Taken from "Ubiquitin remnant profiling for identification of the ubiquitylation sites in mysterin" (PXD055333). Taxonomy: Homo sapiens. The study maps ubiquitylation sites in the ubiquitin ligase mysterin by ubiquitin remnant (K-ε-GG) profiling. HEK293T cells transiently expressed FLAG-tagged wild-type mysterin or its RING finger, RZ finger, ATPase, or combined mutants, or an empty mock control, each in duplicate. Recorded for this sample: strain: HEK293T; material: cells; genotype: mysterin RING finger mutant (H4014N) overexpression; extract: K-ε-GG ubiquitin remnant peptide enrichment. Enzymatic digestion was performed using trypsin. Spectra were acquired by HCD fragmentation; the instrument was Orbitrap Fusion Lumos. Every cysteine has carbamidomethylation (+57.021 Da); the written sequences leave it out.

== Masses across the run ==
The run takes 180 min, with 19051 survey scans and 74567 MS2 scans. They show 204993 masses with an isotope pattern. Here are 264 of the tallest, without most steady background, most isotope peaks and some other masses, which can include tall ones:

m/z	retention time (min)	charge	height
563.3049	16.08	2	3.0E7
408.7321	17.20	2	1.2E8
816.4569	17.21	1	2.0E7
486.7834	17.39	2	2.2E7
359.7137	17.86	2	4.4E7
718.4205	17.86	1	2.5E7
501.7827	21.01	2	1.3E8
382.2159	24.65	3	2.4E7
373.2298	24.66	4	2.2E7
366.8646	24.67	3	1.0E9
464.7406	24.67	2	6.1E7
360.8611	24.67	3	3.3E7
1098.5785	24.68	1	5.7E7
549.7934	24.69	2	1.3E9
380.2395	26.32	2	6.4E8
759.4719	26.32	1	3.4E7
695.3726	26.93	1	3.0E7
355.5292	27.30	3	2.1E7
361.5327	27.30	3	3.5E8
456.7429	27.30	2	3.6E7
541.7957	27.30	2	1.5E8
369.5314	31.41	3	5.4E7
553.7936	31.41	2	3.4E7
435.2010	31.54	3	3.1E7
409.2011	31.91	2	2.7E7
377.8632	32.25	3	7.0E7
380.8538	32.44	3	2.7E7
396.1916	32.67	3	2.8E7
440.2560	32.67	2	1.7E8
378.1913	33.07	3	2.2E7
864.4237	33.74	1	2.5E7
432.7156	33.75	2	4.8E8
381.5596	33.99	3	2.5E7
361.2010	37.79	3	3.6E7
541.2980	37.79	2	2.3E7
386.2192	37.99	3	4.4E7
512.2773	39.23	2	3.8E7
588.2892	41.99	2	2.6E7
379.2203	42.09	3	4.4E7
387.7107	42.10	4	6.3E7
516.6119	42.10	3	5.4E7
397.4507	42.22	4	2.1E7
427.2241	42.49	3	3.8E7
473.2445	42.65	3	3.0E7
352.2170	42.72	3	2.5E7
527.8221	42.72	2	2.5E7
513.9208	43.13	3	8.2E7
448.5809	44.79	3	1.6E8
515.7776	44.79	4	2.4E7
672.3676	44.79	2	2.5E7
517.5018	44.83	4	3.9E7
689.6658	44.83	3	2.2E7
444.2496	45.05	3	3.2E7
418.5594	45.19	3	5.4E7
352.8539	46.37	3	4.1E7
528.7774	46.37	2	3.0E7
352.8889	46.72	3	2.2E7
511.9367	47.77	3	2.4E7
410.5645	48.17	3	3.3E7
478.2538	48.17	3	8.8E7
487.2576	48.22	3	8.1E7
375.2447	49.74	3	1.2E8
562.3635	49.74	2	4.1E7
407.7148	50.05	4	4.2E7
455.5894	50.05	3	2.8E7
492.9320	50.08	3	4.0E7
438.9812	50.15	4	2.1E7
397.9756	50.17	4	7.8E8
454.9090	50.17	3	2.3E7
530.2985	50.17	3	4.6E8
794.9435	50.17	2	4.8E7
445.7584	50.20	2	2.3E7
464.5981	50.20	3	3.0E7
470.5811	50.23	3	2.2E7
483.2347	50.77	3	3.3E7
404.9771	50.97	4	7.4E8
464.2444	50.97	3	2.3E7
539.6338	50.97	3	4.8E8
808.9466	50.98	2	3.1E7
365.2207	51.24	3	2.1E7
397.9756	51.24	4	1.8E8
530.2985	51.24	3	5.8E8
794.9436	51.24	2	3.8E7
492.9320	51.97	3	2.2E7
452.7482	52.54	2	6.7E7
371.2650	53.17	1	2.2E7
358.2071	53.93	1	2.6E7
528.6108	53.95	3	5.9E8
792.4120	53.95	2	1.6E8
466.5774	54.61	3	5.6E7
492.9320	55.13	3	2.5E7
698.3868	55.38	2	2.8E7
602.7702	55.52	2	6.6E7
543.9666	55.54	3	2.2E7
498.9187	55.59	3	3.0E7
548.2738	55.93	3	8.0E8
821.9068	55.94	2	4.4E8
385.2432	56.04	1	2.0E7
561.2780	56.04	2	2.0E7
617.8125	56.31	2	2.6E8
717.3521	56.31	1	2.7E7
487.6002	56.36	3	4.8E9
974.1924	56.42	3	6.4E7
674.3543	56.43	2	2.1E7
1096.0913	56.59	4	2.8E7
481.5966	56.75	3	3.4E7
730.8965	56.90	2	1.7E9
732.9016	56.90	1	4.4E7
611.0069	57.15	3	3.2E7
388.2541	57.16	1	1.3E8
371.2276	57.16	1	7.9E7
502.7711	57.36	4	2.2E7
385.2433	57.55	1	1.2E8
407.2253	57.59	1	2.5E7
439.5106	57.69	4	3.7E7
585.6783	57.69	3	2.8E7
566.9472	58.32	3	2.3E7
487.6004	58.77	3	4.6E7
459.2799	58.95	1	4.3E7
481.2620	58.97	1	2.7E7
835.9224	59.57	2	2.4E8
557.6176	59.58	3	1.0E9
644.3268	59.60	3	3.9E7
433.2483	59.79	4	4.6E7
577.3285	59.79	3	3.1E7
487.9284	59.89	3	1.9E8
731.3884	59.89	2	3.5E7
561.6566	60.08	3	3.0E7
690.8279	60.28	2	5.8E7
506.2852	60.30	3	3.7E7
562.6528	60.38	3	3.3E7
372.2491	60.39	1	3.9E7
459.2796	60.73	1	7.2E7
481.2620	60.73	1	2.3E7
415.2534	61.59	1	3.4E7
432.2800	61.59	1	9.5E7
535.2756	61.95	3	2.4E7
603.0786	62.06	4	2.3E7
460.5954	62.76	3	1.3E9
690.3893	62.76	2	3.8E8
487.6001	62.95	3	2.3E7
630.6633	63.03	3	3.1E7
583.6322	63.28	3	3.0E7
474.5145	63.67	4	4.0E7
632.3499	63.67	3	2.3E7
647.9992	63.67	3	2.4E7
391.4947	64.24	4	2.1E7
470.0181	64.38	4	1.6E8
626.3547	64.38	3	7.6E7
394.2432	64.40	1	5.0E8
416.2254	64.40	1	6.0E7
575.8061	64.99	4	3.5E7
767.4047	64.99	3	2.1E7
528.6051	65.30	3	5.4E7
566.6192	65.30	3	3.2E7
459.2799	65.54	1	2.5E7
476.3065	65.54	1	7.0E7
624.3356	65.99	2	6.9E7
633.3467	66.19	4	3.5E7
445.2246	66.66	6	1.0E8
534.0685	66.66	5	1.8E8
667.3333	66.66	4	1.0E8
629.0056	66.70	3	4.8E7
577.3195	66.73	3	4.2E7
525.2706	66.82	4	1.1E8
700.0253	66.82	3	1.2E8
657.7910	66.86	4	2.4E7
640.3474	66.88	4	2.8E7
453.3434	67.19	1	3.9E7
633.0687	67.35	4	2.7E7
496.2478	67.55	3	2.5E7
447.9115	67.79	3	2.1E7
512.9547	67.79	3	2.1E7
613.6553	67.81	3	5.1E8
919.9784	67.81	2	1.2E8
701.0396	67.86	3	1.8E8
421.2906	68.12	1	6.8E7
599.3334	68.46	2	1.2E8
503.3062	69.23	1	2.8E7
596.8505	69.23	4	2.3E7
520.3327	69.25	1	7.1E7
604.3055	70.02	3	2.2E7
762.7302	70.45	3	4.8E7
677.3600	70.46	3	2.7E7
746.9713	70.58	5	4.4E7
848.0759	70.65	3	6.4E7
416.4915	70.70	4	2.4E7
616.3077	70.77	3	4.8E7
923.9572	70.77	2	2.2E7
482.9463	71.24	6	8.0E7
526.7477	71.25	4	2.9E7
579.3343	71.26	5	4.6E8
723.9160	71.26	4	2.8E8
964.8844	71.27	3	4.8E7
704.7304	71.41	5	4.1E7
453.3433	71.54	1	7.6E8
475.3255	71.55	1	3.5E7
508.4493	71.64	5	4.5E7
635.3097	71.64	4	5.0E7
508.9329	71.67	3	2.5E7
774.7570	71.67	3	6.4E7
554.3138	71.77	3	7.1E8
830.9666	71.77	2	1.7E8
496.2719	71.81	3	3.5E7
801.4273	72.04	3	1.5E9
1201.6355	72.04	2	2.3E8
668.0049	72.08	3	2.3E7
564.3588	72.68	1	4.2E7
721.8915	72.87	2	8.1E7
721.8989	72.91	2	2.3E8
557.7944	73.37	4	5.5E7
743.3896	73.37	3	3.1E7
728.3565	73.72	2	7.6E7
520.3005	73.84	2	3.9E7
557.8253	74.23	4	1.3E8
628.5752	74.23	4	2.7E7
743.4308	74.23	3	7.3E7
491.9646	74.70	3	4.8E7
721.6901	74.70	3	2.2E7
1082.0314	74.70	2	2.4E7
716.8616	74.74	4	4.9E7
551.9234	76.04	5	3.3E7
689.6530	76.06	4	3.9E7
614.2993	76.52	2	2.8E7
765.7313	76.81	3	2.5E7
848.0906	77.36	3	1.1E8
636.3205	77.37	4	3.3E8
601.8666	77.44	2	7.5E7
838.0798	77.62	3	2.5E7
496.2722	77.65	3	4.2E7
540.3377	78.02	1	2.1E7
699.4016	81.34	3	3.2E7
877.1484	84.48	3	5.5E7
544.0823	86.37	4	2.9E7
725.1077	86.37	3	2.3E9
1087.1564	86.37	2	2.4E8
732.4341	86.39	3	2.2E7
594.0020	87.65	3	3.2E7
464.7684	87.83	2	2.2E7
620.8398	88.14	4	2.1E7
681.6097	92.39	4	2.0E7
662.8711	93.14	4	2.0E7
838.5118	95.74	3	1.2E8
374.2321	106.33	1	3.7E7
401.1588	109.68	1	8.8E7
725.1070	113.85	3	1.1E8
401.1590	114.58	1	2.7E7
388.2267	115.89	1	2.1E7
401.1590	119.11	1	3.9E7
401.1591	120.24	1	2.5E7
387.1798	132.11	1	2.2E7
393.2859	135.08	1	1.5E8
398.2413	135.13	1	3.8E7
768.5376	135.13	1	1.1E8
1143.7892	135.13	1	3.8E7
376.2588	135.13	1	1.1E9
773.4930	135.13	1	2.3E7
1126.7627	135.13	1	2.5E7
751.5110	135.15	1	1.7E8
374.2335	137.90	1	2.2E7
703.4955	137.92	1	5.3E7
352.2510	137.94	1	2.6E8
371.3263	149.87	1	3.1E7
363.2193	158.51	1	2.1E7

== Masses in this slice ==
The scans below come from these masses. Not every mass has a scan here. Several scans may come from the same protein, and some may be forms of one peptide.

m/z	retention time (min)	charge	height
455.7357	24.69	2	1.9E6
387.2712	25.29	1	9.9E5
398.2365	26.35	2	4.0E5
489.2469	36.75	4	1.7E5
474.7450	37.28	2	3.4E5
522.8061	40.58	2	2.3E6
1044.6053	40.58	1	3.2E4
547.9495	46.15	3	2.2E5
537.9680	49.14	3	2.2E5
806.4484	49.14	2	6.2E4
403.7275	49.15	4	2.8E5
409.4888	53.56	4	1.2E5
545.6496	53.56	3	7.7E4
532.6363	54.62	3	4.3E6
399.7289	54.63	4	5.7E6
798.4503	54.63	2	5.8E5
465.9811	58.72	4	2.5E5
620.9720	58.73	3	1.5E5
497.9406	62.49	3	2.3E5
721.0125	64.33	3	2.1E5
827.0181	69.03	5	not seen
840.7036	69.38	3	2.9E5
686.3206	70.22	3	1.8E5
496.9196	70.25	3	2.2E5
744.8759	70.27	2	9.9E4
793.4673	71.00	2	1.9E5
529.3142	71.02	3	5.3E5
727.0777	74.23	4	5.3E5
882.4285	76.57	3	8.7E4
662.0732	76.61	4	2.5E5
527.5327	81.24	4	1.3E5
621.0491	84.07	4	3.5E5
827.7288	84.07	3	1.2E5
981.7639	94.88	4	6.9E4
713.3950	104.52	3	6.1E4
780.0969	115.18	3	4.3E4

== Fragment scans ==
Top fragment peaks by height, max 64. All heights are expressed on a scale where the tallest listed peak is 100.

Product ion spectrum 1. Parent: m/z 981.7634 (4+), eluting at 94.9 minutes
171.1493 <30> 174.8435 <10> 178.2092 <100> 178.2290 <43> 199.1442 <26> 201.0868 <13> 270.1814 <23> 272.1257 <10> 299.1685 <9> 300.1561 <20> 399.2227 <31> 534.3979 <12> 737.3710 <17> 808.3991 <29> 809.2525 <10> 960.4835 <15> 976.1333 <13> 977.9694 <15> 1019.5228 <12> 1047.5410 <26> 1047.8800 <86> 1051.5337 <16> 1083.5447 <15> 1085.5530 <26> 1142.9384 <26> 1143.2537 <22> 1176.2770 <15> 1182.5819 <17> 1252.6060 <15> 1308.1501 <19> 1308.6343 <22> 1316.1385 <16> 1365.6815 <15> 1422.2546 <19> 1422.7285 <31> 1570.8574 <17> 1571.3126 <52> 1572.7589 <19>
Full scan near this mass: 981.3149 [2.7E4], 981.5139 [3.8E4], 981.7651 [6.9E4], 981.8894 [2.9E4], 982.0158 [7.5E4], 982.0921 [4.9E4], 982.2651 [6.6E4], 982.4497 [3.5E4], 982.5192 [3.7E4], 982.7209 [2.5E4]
First choice: VVAEVGDIPTVLVQNKIDLLDDSCIK(gg)NEEAEALAK as its M+1 isotope - doubtful, 25%; VVAEVGDIPTVLVQNK(gg)IDLLDDSCIKNEEAEALAK as its M+1 isotope - doubtful, 20%; VVAEVGDIPTVLVQNKIDLLDDSCIKNEEAEALAK(gg) as its M+1 isotope - doubtful, 15%; something else - tentative, 40%
The doubt is over which residue is modified.
Fragment assignments (top candidate): 1047.8800 is y27^3 M+1; 399.2227 is b4; 171.1493 is a2; 199.1442 is b2; 1047.5410 is y27^3; 270.1814 is b3; 300.1561 is internal VAE; 1316.1385 is y22^2; 1365.6815 is y23^2; 272.1257 is internal VGD

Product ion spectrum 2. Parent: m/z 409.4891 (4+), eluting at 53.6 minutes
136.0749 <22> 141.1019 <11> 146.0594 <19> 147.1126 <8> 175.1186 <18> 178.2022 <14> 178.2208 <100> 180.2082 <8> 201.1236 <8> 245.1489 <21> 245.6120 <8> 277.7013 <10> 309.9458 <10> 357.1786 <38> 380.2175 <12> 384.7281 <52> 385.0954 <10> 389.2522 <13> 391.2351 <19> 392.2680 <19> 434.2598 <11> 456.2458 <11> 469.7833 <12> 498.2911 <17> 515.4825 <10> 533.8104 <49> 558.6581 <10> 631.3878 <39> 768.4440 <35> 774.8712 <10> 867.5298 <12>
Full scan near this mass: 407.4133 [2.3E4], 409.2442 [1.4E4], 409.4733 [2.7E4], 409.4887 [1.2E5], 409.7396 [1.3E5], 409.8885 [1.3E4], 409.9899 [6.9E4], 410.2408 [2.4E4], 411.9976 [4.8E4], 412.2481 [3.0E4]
First choice: LDQVIAGAVHK(gg)TIR - confident, 99%
Fragment assignments: 384.7281 is y5^2; 533.8104 is y9^2; 631.3878 is y4; 357.1786 is b3; 768.4440 is y5; 175.1186 is y1; 498.2911 is y8^2; 389.2522 is y3; 867.5298 is y6; 469.7833 is y7^2; 434.2598 is y6^2; 456.2458 is b4; 201.1236 is a2

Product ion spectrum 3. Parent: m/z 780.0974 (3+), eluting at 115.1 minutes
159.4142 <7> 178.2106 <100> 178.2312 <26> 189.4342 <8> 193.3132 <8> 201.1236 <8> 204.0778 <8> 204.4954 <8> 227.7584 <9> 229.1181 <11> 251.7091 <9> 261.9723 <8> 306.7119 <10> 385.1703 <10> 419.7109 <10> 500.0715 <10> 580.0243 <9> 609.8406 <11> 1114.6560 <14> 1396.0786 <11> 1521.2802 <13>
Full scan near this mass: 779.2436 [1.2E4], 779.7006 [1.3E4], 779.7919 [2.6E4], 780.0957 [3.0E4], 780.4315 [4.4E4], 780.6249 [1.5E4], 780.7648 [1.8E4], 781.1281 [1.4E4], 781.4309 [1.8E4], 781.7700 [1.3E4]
First choice: DLLAGPSWAK(gg)ALEEAGTILLR - tentative, 50%; something else - tentative, 50%
Fragment assignments: 1114.6560 is y10; 229.1181 is b2; 201.1236 is a2

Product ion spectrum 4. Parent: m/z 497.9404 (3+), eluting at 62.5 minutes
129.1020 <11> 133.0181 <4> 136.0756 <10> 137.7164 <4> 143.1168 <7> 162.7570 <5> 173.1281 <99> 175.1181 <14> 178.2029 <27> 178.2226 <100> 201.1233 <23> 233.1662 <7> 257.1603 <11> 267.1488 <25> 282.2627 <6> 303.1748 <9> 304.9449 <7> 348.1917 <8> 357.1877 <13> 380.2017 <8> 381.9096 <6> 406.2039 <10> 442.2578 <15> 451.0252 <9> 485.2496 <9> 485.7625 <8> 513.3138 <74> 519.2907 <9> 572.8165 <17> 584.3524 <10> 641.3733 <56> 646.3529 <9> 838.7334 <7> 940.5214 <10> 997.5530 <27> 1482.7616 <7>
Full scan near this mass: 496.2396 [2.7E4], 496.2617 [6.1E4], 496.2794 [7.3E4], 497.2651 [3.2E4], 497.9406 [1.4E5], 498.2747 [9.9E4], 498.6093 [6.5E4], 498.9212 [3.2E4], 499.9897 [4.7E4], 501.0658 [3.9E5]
First choice: SLFFGGK(gg)GAPLQR - confident, 99%
Fragment assignments: 173.1281 is a2; 513.3138 is y4; 641.3733 is y6; 997.5530 is y9; 201.1233 is b2; 572.8165 is y10^2; 442.2578 is y7^2; 175.1181 is y1; 357.1877 is internal GGK(gg); 257.1603 is y4^2; 940.5214 is y8; 584.3524 is y5; 646.3529 is y11^2; 303.1748 is y2; 348.1917 is b3

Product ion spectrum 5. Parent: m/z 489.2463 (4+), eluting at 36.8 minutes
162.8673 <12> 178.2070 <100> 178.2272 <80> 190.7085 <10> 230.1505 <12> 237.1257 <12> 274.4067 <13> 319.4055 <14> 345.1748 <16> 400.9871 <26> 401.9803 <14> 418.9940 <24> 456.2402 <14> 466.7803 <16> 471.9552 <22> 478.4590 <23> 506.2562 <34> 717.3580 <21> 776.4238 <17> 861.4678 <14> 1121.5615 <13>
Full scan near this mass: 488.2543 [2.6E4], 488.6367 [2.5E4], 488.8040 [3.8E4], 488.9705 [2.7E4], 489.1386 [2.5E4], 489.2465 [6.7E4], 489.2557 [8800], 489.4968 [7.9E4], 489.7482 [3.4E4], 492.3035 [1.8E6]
First choice: TKDPTHDVK(gg)TPNTETR - fairly confident, 85%; something else - doubtful, 15%
Fragment assignments: 506.2562 is y4; 717.3580 is y6; 345.1748 is b3; 230.1505 is b2

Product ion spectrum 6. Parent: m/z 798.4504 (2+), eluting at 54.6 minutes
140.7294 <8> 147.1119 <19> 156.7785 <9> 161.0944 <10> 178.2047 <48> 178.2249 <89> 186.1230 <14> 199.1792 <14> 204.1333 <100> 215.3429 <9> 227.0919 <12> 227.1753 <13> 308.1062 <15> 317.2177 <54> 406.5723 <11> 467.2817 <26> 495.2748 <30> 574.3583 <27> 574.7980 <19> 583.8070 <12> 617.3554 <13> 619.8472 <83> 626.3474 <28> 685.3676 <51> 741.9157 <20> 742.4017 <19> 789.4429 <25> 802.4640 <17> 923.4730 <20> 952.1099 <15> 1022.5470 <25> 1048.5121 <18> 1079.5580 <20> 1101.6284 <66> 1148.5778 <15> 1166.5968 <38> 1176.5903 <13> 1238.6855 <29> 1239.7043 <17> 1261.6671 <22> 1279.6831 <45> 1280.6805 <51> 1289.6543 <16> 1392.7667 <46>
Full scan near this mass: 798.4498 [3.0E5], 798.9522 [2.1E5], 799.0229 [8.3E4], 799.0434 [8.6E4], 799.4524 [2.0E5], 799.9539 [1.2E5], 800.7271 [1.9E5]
First choice: LLMHGK(gg)EVGSIIGK - confident, 99%
Fragment assignments: 204.1333 is y2; 619.8472 is y11^2; 1101.6284 is y10; 317.2177 is y3; 1280.6805 is b11 M+1; 685.3676 is y12^2; 1392.7667 is b12; 1279.6831 is b11; 1166.5968 is b10; 495.2748 is b4; 1238.6855 is y11; 574.3583 is y6; 467.2817 is a4; 1022.5470 is b8; 789.4429 is parent-H2O^2; 1261.6671 is b11-H2O; 923.4730 is b7; 741.9157 is y13^2; 1079.5580 is b9; 147.1119 is y1; 574.7980 is b10-H2O^2; 802.4640 is y8; 1148.5778 is b10-H2O; 186.1230 is y2-H2O; 199.1792 is a2; 227.1753 is b2; 583.8070 is b10^2

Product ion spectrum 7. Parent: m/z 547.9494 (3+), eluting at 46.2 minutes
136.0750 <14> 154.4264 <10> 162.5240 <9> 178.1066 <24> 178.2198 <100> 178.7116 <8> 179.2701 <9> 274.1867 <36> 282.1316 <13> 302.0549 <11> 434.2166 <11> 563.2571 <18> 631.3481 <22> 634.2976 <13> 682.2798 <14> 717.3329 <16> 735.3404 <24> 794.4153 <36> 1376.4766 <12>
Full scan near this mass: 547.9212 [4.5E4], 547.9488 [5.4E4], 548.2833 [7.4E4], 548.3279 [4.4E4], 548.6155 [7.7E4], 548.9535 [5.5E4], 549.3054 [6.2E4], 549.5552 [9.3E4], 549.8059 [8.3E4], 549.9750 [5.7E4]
First choice: RYNEATLYK(gg)DVR - confident, 99%
Fragment assignments: 274.1867 is y2; 794.4153 is y5; 735.3404 is b6; 631.3481 is y4; 563.2571 is b4; 717.3329 is b6-H2O; 136.0750 is imm Y; 282.1316 is b4^2; 634.2976 is b5; 434.2166 is b3

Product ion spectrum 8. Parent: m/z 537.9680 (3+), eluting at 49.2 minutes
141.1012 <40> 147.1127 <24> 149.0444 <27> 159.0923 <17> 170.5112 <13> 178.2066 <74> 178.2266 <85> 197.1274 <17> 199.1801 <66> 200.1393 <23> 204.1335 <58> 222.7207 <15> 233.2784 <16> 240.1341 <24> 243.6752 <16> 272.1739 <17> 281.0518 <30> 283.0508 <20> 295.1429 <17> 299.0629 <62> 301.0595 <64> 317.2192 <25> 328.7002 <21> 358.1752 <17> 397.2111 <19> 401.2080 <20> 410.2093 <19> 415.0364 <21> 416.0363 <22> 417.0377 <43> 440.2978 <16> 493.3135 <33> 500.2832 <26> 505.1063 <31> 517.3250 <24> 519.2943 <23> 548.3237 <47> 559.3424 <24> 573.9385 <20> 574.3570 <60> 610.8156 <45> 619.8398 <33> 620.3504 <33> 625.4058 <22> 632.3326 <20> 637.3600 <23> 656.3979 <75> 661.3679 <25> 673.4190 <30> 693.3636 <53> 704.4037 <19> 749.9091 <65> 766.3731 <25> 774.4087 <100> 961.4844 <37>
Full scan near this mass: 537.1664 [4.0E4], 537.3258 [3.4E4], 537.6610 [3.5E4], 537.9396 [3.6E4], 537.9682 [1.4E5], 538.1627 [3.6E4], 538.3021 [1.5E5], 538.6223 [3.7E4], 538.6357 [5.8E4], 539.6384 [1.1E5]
Against scan 6, this peptide measures about 16.00 Da heavier. Recurring here: scan 6's y1, y2, y3, y6 and y11^2. Moved by the same mass, divided by the ion's charge: scan 6's y12^2 to 693.3636, y13^2 to 749.9091.
First choice: LLM(ox)HGK(gg)EVGSIIGK - confident, 99%
Fragment assignments: 656.3979 is y7-NH3; 199.1801 is a2; 749.9091 is y13^2; 574.3570 is y6; 204.1335 is y2; 693.3636 is y12^2; 619.8398 is y11^2; 673.4190 is y7; 661.3679 is y12-CH4SO^2; 317.2192 is y3; 147.1127 is y1; 517.3250 is y5; 328.7002 is y7-NH3^2; 397.2111 is b6-NH3^2

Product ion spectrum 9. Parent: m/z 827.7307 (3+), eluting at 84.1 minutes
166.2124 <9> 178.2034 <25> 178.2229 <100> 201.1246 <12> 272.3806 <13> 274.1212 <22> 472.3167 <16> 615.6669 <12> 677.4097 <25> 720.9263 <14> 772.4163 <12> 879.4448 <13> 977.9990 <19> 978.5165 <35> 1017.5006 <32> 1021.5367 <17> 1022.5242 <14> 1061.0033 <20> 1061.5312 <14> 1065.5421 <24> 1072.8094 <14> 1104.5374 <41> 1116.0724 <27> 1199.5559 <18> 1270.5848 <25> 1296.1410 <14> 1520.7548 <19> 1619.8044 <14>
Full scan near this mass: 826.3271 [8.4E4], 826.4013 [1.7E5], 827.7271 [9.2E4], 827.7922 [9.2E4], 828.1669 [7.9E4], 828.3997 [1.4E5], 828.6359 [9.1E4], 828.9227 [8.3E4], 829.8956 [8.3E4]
First choice: LCSSPVSMVHLADMLSFCGK(gg)K - fairly confident, 85%; LCSSPVSMVHLADMLSFCGKK(gg) - doubtful, 5%
The doubt is over which residue is modified.
Fragment assignments (top candidate): 1104.5374 is y19^2; 1017.5006 is y17^2; 1270.5848 is y10; 274.1212 is b2; 1061.0033 is y18^2; 1520.7548 is y12; 1199.5559 is y9; 1619.8044 is y13

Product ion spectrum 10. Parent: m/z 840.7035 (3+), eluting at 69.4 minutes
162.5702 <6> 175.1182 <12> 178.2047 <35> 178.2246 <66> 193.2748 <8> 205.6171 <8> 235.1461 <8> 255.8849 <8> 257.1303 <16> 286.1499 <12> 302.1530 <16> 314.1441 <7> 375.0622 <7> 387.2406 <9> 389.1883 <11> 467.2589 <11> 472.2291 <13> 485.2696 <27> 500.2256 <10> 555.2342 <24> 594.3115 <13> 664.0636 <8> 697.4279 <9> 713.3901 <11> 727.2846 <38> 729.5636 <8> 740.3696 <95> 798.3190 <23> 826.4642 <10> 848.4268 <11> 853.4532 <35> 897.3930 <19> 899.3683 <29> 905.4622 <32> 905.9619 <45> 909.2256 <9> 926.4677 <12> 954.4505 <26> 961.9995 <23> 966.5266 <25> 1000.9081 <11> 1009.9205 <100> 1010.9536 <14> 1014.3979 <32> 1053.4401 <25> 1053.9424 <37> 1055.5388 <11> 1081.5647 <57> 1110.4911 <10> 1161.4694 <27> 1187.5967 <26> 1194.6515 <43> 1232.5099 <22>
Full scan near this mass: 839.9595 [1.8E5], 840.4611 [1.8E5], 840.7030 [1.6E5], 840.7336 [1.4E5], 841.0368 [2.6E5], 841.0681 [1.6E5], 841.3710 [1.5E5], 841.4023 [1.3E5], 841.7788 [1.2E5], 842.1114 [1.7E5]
First choice: none found

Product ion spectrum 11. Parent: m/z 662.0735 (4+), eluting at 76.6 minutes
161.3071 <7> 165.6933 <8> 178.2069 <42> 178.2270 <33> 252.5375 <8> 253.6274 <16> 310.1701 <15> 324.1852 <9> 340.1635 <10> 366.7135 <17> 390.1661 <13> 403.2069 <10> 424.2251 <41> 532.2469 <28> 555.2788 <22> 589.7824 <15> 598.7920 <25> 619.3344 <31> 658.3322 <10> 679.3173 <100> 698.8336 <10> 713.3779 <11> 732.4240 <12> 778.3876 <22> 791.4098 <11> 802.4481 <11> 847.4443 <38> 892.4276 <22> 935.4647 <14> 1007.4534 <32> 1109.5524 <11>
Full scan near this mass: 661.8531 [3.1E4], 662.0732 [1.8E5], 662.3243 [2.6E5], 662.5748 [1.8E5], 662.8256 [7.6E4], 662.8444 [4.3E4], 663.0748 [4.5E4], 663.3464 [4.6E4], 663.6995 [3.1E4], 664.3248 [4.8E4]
First choice: HRPDLLDFDSLSK(gg)DNVFENNR - confident, 99%
Fragment assignments: 679.3173 is y5; 424.2251 is b7^2; 847.4443 is b7; 1007.4534 is y8; 619.3344 is b5; 532.2469 is y4; 598.7920 is b10^2; 555.2788 is b9^2; 892.4276 is y7; 778.3876 is y6; 366.7135 is b6^2; 253.6274 is b4^2; 310.1701 is b5^2; 589.7824 is b10-H2O^2; 732.4240 is b6; 1109.5524 is b9; 340.1635 is y5^2; 403.2069 is y3

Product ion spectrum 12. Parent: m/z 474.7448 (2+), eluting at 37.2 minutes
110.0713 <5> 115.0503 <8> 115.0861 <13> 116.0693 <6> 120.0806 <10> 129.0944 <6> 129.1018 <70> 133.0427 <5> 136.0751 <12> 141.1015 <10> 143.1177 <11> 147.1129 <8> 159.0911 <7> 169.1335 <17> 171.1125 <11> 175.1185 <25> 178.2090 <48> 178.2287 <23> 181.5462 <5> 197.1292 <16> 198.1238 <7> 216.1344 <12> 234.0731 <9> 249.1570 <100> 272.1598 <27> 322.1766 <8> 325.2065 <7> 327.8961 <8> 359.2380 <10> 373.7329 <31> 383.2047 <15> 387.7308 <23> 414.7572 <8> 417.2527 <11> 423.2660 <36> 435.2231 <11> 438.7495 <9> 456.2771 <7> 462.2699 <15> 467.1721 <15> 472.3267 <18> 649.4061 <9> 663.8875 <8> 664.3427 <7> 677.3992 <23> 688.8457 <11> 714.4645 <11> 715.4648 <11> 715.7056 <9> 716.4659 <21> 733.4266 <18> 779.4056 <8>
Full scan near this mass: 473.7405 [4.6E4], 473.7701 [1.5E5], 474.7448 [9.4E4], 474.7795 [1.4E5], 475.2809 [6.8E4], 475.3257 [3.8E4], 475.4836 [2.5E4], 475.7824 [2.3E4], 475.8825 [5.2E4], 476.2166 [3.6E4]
First choice: unidentified

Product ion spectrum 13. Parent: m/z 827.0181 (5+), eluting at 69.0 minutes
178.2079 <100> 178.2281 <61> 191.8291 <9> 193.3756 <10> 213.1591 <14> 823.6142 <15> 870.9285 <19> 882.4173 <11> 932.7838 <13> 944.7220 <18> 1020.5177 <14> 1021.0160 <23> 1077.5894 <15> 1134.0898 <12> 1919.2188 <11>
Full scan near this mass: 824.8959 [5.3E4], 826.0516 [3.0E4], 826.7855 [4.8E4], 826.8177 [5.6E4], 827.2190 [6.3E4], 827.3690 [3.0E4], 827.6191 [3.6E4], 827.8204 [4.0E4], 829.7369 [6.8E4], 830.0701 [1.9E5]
First choice: unassigned

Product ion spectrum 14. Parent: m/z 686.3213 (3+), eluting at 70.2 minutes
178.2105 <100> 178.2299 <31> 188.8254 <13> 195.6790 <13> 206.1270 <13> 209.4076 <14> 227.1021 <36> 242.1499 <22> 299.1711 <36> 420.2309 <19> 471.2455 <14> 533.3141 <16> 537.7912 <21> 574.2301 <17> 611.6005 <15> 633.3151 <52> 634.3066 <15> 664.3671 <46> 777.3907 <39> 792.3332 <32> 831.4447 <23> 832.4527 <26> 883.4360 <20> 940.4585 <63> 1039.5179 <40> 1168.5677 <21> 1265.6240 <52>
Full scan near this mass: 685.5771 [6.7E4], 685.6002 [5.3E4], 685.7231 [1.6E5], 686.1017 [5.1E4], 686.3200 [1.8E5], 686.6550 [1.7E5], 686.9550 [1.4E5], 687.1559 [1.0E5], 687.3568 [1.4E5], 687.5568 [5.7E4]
First choice: LGCQDAFPEVYDK(gg)ICK - fairly confident, 90%
Fragment assignments: 940.4585 is y6; 1265.6240 is y9; 633.3151 is y9^2; 1039.5179 is y7; 777.3907 is y5; 227.1021 is internal PE; 792.3332 is b7; 1168.5677 is y8; 420.2309 is y3; 574.2301 is b5

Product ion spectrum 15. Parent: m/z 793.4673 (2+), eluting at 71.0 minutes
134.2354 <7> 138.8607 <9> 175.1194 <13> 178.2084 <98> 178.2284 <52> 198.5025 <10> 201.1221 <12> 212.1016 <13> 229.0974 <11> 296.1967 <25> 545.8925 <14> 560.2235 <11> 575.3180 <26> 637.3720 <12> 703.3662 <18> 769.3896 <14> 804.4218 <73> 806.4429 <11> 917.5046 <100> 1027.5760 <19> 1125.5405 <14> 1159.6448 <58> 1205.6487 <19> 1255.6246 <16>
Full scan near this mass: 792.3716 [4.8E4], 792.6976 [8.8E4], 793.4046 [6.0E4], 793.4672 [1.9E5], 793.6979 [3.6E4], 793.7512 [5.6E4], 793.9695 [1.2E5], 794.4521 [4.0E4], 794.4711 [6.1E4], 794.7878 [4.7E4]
First choice: ISLLK(gg)LTQGETLR - confident, 99%
Fragment assignments: 917.5046 is y8; 804.4218 is y7; 1159.6448 is y9; 575.3180 is y5; 296.1967 is b3-H2O; 703.3662 is y6; 175.1194 is y1; 201.1221 is b2

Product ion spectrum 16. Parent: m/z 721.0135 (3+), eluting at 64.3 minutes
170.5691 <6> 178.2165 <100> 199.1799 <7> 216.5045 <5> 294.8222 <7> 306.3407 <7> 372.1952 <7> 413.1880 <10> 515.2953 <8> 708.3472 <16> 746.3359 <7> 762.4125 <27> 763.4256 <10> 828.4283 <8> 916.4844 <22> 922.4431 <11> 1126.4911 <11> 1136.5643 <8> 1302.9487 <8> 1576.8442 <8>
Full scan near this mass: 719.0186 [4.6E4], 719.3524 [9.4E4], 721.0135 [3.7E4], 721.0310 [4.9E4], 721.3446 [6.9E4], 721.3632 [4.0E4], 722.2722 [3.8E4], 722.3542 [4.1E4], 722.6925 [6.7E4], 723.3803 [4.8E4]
First choice: ATDSK(gg)EPPGELCPDVLYR - tentative, 60%; something else - tentative, 40%
Fragment assignments: 762.4125 is y6; 708.3472 is y12^2; 922.4431 is y7; 1126.4911 is b10; 413.1880 is b7-H2O^2; 746.3359 is b6

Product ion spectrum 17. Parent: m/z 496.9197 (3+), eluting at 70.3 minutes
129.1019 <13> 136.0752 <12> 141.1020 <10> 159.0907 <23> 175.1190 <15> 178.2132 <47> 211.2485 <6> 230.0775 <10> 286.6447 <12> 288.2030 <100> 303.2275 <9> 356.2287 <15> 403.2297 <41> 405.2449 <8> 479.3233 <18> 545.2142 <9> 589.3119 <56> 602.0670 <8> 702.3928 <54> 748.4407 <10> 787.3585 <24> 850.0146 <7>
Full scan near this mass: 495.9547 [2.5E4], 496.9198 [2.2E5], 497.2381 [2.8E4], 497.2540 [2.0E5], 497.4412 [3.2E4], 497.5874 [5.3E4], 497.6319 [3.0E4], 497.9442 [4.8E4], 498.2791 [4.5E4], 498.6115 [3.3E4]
First choice: GGDDSLK(gg)LWDIR - confident, 99%
Fragment assignments: 288.2030 is y2; 589.3119 is y4; 702.3928 is y5; 403.2297 is y3; 787.3585 is b7; 159.0907 is imm W; 175.1190 is y1; 356.2287 is internal LK(gg); 286.6447 is y4-NH3^2; 230.0775 is b3

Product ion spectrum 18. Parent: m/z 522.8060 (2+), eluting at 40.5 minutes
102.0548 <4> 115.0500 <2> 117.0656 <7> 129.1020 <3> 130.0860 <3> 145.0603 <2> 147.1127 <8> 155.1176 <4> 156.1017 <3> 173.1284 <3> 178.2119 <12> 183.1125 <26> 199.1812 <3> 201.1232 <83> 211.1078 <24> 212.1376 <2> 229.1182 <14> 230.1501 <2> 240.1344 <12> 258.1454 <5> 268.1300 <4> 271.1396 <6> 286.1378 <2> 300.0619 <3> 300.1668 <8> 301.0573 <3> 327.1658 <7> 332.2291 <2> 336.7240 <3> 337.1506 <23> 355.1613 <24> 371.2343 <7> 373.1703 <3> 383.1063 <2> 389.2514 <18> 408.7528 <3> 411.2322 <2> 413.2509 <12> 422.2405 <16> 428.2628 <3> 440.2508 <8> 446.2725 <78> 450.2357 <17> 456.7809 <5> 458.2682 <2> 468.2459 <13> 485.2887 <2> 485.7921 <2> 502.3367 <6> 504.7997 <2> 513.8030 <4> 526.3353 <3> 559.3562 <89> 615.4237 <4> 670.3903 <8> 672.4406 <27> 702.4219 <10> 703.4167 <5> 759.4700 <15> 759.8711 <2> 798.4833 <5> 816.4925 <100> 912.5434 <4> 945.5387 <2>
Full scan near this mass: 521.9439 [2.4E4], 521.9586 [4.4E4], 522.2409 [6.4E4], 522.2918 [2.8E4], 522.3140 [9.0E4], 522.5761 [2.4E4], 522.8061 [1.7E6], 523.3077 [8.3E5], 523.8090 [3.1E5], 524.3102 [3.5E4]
First choice: EVGSIIGK(gg)K - confident, 99%
Fragment assignments: 816.4925 is y7; 559.3562 is y4; 201.1232 is a2; 446.2725 is y3; 672.4406 is y5; 355.1613 is b4-H2O; 211.1078 is b2-H2O; 389.2514 is y2; 759.4700 is y6; 229.1182 is b2; 468.2459 is b5-H2O; 413.2509 is internal IGK(gg); 147.1127 is y1; 300.1668 is internal GK(gg); 371.2343 is y6-H2O^2; 117.0656 is internal GS-CO; 798.4833 is y7-H2O; 258.1454 is a3; 513.8030 is parent-H2O^2; 268.1300 is b3-H2O; 102.0548 is a1; 526.3353 is internal IIGK(gg); 428.2628 is y3-H2O; 130.0860 is y1-NH3; 373.1703 is b4; 336.7240 is y5^2; 408.7528 is y7^2; 129.1020 is y1-H2O; 145.0603 is internal GS; 286.1378 is b3

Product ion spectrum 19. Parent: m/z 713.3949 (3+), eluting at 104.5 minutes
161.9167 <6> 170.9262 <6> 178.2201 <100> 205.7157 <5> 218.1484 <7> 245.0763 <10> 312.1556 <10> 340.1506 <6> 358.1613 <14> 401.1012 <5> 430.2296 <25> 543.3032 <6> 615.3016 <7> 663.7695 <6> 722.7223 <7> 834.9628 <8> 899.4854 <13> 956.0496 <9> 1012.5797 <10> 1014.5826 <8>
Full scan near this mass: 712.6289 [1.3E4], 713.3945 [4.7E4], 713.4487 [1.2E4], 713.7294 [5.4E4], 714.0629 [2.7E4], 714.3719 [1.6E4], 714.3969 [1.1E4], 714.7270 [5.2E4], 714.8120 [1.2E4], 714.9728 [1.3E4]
First choice: EDILVTLNDLIK(gg)NIPDAK - fairly confident, 90%
Fragment assignments: 430.2296 is y4; 358.1613 is b3; 899.4854 is y7; 1012.5797 is y8; 245.0763 is b2; 218.1484 is y2; 543.3032 is y5; 340.1506 is b3-H2O

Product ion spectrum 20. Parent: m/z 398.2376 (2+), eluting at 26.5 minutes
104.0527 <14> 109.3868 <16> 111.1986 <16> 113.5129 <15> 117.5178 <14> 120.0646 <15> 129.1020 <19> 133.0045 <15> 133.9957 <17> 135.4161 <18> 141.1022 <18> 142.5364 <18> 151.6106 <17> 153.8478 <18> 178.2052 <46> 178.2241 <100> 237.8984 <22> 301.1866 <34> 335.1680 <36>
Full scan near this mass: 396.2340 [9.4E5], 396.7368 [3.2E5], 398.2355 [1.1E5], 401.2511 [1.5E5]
First choice: unassigned

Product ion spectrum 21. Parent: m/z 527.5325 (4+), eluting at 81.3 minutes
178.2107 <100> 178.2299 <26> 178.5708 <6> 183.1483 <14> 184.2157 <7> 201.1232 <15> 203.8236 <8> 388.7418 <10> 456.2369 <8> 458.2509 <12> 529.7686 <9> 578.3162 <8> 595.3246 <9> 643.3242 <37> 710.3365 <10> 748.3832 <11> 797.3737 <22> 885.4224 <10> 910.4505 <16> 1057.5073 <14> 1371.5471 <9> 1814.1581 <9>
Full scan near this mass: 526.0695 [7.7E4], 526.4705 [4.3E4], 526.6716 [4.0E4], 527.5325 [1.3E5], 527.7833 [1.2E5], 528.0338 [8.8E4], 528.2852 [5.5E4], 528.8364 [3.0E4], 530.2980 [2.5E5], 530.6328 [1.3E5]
First choice: QLK(gg)QPIDIFLSHDWPR - fairly confident, 90%
Fragment assignments: 643.3242 is y10^2; 797.3737 is y6; 910.4505 is y7; 1057.5073 is y8; 458.2509 is y3; 748.3832 is y12^2; 710.3365 is y5; 595.3246 is b4-NH3

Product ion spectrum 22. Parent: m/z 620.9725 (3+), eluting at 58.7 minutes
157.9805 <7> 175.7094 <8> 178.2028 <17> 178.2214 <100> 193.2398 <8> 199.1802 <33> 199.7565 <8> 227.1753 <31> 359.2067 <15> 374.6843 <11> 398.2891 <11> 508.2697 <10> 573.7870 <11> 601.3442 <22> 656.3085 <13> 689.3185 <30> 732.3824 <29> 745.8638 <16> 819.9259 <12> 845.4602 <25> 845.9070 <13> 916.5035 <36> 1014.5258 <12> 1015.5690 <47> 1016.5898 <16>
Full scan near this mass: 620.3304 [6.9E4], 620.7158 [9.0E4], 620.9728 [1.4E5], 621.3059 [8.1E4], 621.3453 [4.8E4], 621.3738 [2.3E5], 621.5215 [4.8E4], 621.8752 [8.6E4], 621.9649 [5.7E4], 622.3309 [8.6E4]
First choice: GLEAICAK(gg)FTHESQR - fairly confident, 90%
Fragment assignments: 689.3185 is y10^2; 745.8638 is y11^2; 845.9070 is y13^2; 656.3085 is y5; 573.7870 is y8^2

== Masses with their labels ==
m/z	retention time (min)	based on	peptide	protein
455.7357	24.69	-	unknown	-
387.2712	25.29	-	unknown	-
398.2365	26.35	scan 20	unknown	-
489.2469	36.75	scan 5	TKDPTHDVK(gg)TPNTETR	CKAP2
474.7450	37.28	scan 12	unknown	-
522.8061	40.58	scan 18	EVGSIIGK(gg)K	PCBP1 (or a close relative)
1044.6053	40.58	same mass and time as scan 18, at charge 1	EVGSIIGK(gg)K	PCBP1 (or a close relative)
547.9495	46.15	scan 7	RYNEATLYK(gg)DVR	ANKZF1
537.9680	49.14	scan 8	LLM(ox)HGK(gg)EVGSIIGK	PCBP1 (or a close relative)
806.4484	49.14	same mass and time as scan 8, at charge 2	LLM(ox)HGK(gg)EVGSIIGK	PCBP1 (or a close relative)
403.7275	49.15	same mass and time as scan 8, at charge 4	LLM(ox)HGK(gg)EVGSIIGK	PCBP1 (or a close relative)
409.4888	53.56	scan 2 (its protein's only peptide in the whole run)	LDQVIAGAVHK(gg)TIR	MOAP1 (rests on one peptide)
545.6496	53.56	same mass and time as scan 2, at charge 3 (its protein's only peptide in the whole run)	LDQVIAGAVHK(gg)TIR	MOAP1 (rests on one peptide)
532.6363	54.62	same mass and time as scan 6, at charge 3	LLMHGK(gg)EVGSIIGK	PCBP1 (or a close relative)
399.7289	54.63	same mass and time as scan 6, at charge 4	LLMHGK(gg)EVGSIIGK	PCBP1 (or a close relative)
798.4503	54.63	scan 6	LLMHGK(gg)EVGSIIGK	PCBP1 (or a close relative)
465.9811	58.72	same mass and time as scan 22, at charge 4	GLEAICAK(gg)FTHESQR	DHCR24
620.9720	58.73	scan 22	GLEAICAK(gg)FTHESQR	DHCR24
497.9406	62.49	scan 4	SLFFGGK(gg)GAPLQR	ANKZF1
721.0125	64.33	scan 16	ATDSK(gg)EPPGELCPDVLYR (uncertain)	MSTO1, if the peptide is right
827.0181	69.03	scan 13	unknown	-
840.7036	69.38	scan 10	unknown	-
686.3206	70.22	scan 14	LGCQDAFPEVYDK(gg)ICK	DHCR24
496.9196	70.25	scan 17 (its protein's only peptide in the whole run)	GGDDSLK(gg)LWDIR	WDR70 (rests on one peptide)
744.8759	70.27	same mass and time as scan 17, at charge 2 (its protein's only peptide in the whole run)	GGDDSLK(gg)LWDIR	WDR70 (rests on one peptide)
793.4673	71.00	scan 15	ISLLK(gg)LTQGETLR	DHCR24
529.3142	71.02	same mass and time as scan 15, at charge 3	ISLLK(gg)LTQGETLR	DHCR24
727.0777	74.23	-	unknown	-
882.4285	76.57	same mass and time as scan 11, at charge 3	HRPDLLDFDSLSK(gg)DNVFENNR	MICALL1
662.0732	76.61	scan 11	HRPDLLDFDSLSK(gg)DNVFENNR	MICALL1
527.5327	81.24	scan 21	QLK(gg)QPIDIFLSHDWPR	DBR1
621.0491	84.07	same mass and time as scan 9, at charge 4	LCSSPVSMVHLADMLSFCGK(gg)K (site uncertain)	MSTO1
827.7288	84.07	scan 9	LCSSPVSMVHLADMLSFCGK(gg)K (site uncertain)	MSTO1
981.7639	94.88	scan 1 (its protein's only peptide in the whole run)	VVAEVGDIPTVLVQNKIDLLDDSCIK(gg)NEEAEALAK as its M+1 isotope (only a guess)	RAB23, if the peptide is right (rests on one peptide)
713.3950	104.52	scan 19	EDILVTLNDLIK(gg)NIPDAK	CKAP2
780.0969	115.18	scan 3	DLLAGPSWAK(gg)ALEEAGTILLR (uncertain)	ANKZF1, if the peptide is right

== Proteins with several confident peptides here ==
- Scans 4 and 7: 2 peptides of tRNA endonuclease ANKZF1 (ANKZF1, Q9H8Y5). These scans cover residues 265-276 and 304-316 of its 726 residues. Scan 3 may belong here too.
- Scans 5 and 19: 2 peptides of Cytoskeleton-associated protein 2 (CKAP2, Q8WWK9). These scans cover residues 441-458 and 570-585 of its 683 residues.
- Scans 6, 8 and 18: 2 peptides of Poly(rC)-binding protein 1 (PCBP1, Q15365). These scans cover residues 18-32 of its 356 residues. Each could also come from a close relative.
- Scans 14, 15 and 22: 3 peptides of Delta(24)-sterol reductase (DHCR24, Q15392). These scans cover residues 247-261, 363-375 and 497-512 of its 516 residues.